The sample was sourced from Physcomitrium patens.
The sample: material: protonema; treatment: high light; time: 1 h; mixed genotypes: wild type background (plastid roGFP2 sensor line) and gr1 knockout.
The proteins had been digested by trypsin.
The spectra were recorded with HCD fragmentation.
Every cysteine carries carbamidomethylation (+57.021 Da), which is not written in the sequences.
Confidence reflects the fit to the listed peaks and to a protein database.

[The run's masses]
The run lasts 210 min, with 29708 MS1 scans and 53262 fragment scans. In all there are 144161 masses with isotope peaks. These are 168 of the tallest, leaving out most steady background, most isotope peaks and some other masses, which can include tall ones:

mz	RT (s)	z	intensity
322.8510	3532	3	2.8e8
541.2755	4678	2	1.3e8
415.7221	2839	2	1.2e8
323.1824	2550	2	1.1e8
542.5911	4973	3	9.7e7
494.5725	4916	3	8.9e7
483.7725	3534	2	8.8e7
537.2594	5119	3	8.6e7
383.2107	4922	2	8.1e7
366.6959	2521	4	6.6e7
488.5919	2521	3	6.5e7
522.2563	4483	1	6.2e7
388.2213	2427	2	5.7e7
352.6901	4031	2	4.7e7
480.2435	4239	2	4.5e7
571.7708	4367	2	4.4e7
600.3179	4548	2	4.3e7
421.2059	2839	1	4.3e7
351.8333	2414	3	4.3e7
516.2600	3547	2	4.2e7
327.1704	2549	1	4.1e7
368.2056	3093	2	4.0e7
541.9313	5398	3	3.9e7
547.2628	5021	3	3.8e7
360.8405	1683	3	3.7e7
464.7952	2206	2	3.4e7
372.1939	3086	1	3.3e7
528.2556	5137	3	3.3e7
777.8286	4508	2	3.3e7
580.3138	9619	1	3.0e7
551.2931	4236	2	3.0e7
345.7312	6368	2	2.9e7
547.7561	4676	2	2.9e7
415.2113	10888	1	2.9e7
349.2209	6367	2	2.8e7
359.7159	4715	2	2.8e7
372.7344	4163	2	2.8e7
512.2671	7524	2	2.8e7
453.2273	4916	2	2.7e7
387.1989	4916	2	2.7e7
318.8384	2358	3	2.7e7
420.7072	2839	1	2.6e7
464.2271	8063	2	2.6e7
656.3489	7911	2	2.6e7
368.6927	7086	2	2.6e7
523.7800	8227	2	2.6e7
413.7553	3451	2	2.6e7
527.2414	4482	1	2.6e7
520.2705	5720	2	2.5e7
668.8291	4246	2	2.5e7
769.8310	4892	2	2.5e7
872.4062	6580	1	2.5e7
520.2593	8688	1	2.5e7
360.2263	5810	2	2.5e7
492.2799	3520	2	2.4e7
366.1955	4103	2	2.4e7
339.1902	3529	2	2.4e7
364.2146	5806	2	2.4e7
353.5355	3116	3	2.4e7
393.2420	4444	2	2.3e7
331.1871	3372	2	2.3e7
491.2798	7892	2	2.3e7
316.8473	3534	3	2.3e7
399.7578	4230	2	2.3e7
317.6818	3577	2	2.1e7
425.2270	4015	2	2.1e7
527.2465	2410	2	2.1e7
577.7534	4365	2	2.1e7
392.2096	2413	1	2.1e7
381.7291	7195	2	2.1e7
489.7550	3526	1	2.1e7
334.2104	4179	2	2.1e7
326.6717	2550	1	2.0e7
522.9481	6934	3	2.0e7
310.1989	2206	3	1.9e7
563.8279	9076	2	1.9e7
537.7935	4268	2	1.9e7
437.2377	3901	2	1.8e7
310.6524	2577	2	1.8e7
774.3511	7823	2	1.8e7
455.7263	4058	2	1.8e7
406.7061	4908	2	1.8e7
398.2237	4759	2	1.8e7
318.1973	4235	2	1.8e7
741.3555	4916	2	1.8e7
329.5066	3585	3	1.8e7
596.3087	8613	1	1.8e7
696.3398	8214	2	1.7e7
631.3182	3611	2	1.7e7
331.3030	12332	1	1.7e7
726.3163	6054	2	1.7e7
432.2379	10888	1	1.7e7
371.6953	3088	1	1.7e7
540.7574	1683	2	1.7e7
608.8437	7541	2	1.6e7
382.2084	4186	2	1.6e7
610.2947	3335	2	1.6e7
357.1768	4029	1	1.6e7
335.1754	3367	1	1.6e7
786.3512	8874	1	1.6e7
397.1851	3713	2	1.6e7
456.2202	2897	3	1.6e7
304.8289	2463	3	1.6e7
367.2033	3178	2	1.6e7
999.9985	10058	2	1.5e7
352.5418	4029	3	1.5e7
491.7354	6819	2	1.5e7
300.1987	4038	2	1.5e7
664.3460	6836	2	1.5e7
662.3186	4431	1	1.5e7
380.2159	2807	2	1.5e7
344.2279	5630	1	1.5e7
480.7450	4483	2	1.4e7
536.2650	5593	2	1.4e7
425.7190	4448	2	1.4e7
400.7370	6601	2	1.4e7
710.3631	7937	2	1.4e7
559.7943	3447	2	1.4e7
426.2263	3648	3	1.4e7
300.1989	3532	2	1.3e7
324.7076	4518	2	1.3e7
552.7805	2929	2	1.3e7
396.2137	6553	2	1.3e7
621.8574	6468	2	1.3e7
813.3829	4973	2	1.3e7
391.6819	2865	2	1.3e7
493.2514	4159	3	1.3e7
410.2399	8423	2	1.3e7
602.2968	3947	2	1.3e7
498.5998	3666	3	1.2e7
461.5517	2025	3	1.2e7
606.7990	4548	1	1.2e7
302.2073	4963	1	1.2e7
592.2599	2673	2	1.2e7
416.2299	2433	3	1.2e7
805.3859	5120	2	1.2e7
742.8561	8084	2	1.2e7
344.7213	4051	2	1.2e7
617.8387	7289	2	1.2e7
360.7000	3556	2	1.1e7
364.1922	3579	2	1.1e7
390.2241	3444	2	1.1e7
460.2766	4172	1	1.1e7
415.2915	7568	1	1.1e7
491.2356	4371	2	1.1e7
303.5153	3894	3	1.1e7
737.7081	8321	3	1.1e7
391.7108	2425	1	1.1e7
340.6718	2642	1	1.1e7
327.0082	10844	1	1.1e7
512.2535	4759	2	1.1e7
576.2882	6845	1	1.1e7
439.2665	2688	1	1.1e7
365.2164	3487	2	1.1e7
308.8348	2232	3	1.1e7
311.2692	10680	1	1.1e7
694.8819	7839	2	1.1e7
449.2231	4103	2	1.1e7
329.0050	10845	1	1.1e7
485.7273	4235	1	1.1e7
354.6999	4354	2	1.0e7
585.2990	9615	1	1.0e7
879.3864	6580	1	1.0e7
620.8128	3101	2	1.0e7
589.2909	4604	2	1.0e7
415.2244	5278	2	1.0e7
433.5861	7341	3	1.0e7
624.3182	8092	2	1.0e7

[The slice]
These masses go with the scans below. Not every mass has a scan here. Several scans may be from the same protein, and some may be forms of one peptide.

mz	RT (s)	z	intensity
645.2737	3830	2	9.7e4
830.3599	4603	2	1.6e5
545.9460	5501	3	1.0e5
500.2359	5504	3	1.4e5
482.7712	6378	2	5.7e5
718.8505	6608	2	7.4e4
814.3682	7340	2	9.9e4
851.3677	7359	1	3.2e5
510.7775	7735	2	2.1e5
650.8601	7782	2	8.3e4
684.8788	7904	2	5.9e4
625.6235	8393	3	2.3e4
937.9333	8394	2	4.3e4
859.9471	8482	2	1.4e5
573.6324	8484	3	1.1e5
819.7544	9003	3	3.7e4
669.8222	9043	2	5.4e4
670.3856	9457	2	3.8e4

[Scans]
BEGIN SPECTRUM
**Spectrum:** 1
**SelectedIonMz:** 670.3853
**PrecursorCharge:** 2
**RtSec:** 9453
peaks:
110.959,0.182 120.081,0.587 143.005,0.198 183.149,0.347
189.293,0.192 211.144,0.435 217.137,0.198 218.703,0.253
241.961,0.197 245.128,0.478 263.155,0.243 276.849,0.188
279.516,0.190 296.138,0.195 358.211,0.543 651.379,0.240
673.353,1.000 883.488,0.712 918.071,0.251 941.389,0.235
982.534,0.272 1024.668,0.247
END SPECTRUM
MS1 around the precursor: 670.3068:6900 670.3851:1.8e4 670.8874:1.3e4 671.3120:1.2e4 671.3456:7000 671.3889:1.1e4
Peptide: LPFVPIPGDGLSK [0.90]
Interpreted peaks:
120.081 → Imm-F
183.149 → a2
211.144 → b2
245.128 → int. PF
358.211 → b3
673.353 → y7
883.488 → y9

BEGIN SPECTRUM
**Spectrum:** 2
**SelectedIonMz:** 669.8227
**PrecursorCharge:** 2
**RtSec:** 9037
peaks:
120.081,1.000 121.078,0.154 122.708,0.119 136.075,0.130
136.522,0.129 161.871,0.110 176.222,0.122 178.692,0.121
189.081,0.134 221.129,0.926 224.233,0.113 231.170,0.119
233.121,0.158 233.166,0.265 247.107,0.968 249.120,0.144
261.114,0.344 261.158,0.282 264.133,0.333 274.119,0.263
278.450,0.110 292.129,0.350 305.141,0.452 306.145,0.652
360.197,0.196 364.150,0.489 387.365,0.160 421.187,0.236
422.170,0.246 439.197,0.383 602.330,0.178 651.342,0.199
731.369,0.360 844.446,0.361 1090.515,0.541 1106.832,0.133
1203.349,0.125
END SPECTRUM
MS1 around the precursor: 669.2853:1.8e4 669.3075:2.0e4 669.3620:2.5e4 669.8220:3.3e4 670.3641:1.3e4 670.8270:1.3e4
Peptide: TFDMIEEIANR [0.99]
Interpreted peaks:
120.081 → Imm-F
221.129 → a2
249.120 → b2
360.197 → y3
364.150 → b3
602.330 → y5
731.369 → y6
844.446 → y7
1090.515 → y9

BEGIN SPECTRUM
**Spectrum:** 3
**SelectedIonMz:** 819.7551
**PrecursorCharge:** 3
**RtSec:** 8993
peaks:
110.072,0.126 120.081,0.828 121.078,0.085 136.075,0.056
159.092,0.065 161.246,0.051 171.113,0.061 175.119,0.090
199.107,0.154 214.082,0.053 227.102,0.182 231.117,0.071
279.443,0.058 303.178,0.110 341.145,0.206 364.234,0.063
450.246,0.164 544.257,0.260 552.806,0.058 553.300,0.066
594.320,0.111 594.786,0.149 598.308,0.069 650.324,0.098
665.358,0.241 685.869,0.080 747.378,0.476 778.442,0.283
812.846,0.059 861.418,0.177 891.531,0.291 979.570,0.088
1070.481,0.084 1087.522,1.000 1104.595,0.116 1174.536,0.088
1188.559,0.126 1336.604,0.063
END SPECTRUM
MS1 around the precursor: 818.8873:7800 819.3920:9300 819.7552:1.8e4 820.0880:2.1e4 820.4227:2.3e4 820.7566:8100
Peptide: LLHETALLSSGFTPENPAEFGAR [0.99]
Interpreted peaks:
110.072 → Imm-H
120.081 → Imm-F
171.113 → int. TP-CO
175.119 → y1
199.107 → int. TP
227.102 → int. PE
303.178 → y3
341.145 → int. PEN
364.234 → b3
450.246 → y4
544.257 → y10 2+
552.806 → b11-H2O 2+
594.320 → b5
594.786 → y11 2+
650.324 → y6
665.358 → b6
685.869 → b13 2+
747.378 → y7
778.442 → b7
861.418 → y8
891.531 → b8
1070.481 → y10-NH3
1087.522 → y10
1104.595 → b11-H2O
1188.559 → y11

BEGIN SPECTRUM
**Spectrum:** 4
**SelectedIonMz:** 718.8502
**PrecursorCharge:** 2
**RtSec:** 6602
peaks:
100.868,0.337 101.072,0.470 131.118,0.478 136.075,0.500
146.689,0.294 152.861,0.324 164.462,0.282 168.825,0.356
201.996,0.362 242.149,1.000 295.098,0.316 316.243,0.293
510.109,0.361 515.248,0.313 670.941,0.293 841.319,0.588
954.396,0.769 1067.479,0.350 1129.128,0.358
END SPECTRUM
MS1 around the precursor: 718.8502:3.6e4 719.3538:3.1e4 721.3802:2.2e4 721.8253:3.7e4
Peptide: LQQIIDDADDYK [0.90]
Interpreted peaks:
101.072 → Imm-Q
136.075 → Imm-Y
242.149 → b2
841.319 → y7
954.396 → y8
1067.479 → y9

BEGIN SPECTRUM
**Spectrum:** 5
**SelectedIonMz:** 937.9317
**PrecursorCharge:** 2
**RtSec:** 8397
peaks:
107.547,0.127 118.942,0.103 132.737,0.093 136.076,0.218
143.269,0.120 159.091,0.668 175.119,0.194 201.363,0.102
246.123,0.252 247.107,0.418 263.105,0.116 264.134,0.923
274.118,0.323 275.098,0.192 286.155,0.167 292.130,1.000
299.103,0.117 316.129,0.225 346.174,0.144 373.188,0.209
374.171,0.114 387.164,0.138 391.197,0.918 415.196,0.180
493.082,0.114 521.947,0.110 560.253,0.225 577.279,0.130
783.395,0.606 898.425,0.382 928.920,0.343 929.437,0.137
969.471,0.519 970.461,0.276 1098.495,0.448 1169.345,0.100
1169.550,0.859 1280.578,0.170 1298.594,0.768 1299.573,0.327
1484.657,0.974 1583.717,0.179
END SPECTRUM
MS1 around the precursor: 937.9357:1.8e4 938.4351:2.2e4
Peptide: QYVWEAEADSGSYTIR [0.99]
Interpreted peaks:
136.076 → Imm-Y
159.091 → Imm-W
175.119 → y1
264.134 → a2
274.118 → b2-H2O
275.098 → b2-NH3
286.155 → int. VW
292.130 → b2
316.129 → int. WE
373.188 → b3-H2O
374.171 → b3-NH3
387.164 → int. WEA
391.197 → b3
415.196 → int. VWE
560.253 → b4-NH3
577.279 → b4
783.395 → y7
898.425 → y8
928.920 → p-H2O 2+
929.437 → p-NH3 2+
969.471 → y9
1098.495 → y10
1169.550 → y11
1280.578 → y12-H2O
1298.594 → y12
1484.657 → y13
1583.717 → y14

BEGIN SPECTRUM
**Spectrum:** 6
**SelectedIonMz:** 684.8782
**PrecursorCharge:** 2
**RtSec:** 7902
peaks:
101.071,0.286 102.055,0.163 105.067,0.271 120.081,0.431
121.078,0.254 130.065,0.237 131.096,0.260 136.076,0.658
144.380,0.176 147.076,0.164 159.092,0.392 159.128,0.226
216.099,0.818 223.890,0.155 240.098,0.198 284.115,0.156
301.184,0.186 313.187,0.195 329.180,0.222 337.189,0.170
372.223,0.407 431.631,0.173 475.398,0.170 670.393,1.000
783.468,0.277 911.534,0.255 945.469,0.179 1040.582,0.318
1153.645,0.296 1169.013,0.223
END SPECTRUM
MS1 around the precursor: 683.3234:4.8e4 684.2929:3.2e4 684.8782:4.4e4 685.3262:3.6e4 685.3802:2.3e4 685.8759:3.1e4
Peptide: SQLEQIPGLVER [0.90]
Interpreted peaks:
101.071 → Imm-Q
102.055 → Imm-E
216.099 → b2
301.184 → a3
329.180 → b3
670.393 → y6
783.468 → y7
911.534 → y8
1040.582 → y9
1153.645 → y10

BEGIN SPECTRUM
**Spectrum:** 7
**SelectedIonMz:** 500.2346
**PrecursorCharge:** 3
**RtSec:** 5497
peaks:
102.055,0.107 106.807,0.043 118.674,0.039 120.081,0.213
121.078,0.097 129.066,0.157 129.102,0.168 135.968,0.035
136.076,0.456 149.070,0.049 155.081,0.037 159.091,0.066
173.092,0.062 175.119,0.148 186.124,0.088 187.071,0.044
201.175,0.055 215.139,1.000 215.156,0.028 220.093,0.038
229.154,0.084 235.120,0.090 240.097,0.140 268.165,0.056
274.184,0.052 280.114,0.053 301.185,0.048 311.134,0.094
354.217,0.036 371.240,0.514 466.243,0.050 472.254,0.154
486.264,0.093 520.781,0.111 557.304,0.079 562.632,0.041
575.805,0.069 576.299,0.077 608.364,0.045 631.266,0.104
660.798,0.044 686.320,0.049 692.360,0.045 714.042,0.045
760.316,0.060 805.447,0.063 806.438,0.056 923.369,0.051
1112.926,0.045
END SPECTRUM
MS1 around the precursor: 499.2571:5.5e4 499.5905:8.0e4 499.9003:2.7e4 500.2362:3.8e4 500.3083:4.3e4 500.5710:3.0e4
Peptide: EDEKFEYADPVR isolated at M+1 [0.90]
Interpreted peaks:
102.055 → a1
120.081 → Imm-F
136.076 → Imm-Y
175.119 → y1
186.124 → y3 2+
274.184 → y2
354.217 → y3-NH3
371.240 → y3
486.264 → y4
557.304 → y5
631.266 → b5-H2O
760.316 → b6-H2O
923.369 → b7-H2O

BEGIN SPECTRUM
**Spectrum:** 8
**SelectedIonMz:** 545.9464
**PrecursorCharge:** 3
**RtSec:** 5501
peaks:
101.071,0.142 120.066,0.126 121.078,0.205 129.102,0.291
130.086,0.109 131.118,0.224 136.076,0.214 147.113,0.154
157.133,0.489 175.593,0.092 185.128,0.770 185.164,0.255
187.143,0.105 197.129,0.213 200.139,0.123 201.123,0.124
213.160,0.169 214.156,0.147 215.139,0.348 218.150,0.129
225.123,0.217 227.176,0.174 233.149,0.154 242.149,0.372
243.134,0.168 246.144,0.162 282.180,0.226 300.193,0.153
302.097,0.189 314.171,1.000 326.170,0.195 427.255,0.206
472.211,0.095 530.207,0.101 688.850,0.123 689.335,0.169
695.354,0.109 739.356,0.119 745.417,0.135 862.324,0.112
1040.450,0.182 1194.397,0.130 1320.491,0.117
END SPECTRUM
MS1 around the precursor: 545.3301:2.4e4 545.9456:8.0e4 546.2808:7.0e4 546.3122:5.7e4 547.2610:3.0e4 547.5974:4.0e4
Peptide: LQQIIDDADDYKAK [0.90]
Interpreted peaks:
101.071 → Imm-Q
129.102 → y1-H2O
130.086 → y1-NH3
136.076 → Imm-Y
147.113 → y1
200.139 → y2-H2O
201.123 → y2-NH3
214.156 → a2
218.150 → y2
225.123 → b2-NH3
242.149 → b2
302.097 → int. DDA
688.850 → y12-H2O 2+
689.335 → y12-NH3 2+
739.356 → y6
1040.450 → y9

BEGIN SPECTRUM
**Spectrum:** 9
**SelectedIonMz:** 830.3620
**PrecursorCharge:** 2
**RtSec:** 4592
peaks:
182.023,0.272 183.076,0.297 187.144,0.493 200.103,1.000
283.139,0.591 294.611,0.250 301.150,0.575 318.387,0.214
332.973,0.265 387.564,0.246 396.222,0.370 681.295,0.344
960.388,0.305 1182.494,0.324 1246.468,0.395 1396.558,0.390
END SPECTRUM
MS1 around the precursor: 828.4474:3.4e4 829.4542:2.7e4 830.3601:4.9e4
Peptide: AQTLGDNSQM[Oxidation]EFM[Oxidation]R [0.90]
Interpreted peaks:
183.076 → b2-NH3
200.103 → b2
283.139 → b3-H2O
301.150 → b3
396.222 → b4-H2O
960.388 → y7
1246.468 → y10

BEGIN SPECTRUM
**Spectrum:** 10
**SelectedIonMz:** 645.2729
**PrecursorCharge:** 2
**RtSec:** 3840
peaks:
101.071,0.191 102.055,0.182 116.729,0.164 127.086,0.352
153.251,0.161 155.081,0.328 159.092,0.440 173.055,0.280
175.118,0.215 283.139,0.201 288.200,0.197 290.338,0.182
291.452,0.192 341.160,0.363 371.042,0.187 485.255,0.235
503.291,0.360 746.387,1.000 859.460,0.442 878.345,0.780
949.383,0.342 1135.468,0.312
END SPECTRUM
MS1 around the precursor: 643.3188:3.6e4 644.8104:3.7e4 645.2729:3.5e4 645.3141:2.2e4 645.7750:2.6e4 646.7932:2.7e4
Peptide: GPWAGSDEDEAR [0.90]
Interpreted peaks:
102.055 → Imm-E
127.086 → a2
155.081 → b2
159.092 → Imm-W
175.118 → y1
341.160 → b3
878.345 → y8
949.383 → y9
1135.468 → y10

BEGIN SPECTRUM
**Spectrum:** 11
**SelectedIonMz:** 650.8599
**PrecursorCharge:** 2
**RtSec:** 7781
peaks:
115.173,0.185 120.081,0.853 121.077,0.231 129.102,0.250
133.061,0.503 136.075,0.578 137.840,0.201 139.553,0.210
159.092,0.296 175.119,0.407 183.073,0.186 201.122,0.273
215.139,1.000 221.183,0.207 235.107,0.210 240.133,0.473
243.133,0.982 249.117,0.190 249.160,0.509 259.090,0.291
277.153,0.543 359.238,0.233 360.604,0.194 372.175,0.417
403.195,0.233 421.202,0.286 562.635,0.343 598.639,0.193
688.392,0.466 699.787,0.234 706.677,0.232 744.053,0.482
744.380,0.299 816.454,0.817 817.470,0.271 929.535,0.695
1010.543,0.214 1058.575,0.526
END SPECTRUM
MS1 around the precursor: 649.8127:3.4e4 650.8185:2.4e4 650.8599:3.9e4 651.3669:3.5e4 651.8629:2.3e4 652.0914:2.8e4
Peptide: LEEIQESLLAR [0.99]
Interpreted peaks:
175.119 → y1
215.139 → a2
243.133 → b2
359.238 → y3
372.175 → b3
688.392 → y6
816.454 → y7
929.535 → y8
1058.575 → y9

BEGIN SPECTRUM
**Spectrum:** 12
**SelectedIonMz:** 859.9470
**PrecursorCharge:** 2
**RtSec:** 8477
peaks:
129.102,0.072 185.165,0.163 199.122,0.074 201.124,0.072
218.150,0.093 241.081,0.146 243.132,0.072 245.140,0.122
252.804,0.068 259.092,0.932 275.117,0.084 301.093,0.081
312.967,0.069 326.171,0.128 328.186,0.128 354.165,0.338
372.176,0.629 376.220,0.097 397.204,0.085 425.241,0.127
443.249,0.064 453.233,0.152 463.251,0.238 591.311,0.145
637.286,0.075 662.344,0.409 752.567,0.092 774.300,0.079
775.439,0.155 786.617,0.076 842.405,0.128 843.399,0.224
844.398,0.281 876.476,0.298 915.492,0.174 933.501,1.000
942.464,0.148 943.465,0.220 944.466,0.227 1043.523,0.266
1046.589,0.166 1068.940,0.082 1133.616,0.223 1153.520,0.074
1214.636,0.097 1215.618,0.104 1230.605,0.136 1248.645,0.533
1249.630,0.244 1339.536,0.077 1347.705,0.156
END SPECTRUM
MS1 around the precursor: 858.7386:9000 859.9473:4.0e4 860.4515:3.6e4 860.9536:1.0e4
Peptide: EELVDSLGTIAQSGTAK [0.99]
Interpreted peaks:
129.102 → y1-H2O
201.124 → y2-NH3
218.150 → y2
241.081 → b2-H2O
243.132 → int. EL
259.092 → b2
328.186 → int. LVD
354.165 → b3-H2O
372.176 → b3
376.220 → y4
453.233 → b4-H2O
463.251 → y5
591.311 → y6
662.344 → y7
775.439 → y8
843.399 → b8
876.476 → y9
915.492 → y10-H2O
933.501 → y10
944.466 → b9
1046.589 → y11
1133.616 → y12
1248.645 → y13
1347.705 → y14

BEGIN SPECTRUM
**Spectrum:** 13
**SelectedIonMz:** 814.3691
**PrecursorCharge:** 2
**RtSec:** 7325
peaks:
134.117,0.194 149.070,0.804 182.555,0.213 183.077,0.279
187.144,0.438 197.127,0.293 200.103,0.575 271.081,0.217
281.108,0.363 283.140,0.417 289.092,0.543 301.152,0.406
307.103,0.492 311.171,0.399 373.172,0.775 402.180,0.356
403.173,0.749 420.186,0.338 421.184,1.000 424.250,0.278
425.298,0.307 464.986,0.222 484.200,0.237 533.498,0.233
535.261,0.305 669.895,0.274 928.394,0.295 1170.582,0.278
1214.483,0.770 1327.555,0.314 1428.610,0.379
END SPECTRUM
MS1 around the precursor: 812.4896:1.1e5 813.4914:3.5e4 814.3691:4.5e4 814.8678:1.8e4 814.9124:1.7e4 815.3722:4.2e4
Relative to scan 9, the neutral mass is about 31.99 Da lighter. Recurring here: that scan's b2 and b3. Moved by the same mass: that scan's y7 to 928.394, y10 to 1214.483.
Peptide: AQTLGDNSQMEFMR [0.90]
Interpreted peaks:
183.077 → b2-NH3
200.103 → b2
283.140 → b3-H2O
301.152 → b3
928.394 → y7
1214.483 → y10
1327.555 → y11
1428.610 → y12

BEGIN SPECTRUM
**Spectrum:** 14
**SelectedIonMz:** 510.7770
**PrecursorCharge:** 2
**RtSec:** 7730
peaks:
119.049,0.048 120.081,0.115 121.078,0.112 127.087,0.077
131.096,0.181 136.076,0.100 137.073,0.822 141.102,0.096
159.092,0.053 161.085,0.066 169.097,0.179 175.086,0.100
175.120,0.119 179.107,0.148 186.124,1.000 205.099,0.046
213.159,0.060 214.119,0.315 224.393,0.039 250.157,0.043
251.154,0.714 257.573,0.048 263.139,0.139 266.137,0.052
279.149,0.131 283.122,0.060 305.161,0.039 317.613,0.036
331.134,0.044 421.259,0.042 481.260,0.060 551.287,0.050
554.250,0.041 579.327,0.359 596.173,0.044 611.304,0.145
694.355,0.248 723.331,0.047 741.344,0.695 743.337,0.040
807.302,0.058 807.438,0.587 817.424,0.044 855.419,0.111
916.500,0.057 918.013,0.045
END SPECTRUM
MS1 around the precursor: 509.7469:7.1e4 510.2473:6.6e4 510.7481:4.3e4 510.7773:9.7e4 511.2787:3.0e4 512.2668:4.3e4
Peptide: NVLDGTVFR [0.99]
Interpreted peaks:
120.081 → Imm-F
175.120 → y1
186.124 → a2
214.119 → b2
305.161 → y2-NH3
421.259 → y3
579.327 → y5
694.355 → y6
807.438 → y7

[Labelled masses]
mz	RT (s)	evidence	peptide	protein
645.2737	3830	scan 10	GPWAGSDEDEAR	proline--tRNA ligase (A0A2K1IQ94)
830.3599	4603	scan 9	AQTLGDNSQM[Oxidation]EFM[Oxidation]R	Histidine kinase/HSP90-like ATPase domain-containing protein (A0A2K1KLP0)
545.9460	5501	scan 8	LQQIIDDADDYKAK	Uncharacterized protein (A0A2K1JUT6)
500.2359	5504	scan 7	EDEKFEYADPVR isolated at M+1	Histidine kinase/HSP90-like ATPase domain-containing protein (A0A2K1KLP0)
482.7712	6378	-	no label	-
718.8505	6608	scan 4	LQQIIDDADDYK	Uncharacterized protein (A0A2K1JUT6)
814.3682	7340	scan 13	AQTLGDNSQMEFMR	Histidine kinase/HSP90-like ATPase domain-containing protein (A0A2K1KLP0)
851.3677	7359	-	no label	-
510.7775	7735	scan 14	NVLDGTVFR	Isocitrate dehydrogenase [NADP] (A0A2K1IW70)
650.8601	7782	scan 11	LEEIQESLLAR	proline--tRNA ligase (A0A2K1IQ94)
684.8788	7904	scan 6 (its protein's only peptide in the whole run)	SQLEQIPGLVER	Tubulin--tyrosine ligase-like protein 12 SET-like domain-containing protein (A0A2K1KGF1) (rests on one peptide)
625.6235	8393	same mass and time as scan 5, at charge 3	QYVWEAEADSGSYTIR	Histidine kinase/HSP90-like ATPase domain-containing protein (A0A2K1KLP0)
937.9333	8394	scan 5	QYVWEAEADSGSYTIR	Histidine kinase/HSP90-like ATPase domain-containing protein (A0A2K1KLP0)
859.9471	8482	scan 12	EELVDSLGTIAQSGTAK	Histidine kinase/HSP90-like ATPase domain-containing protein (A0A2K1KLP0)
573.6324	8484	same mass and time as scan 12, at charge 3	EELVDSLGTIAQSGTAK	Histidine kinase/HSP90-like ATPase domain-containing protein (A0A2K1KLP0)
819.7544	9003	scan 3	LLHETALLSSGFTPENPAEFGAR	Histidine kinase/HSP90-like ATPase domain-containing protein (A0A2K1KLP0)
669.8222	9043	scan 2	TFDMIEEIANR	Histidine kinase/HSP90-like ATPase domain-containing protein (A0A2K1KLP0)
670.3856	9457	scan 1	LPFVPIPGDGLSK	NAD-dependent epimerase/dehydratase domain-containing protein (A9SHF0)

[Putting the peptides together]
- Scans 2, 3, 5, 7, 9, 12 and 13: 6 peptides of Histidine kinase/HSP90-like ATPase domain-containing protein (LOC112281433, A0A2K1KLP0). These scans cover residues 181-197, 243-258, 279-290, 482-492, 678-691 and 727-749 of its 804 residues.
- Scans 4 and 8: 2 peptides of Uncharacterized protein (LOC112288613, A0A2K1JUT6). These scans cover residues 162-175 of its 344 residues.
- Scans 10 and 11: 2 peptides of proline--tRNA ligase (LOC112274410, A0A2K1IQ94). These scans cover residues 515-525 and 555-566 of its 606 residues.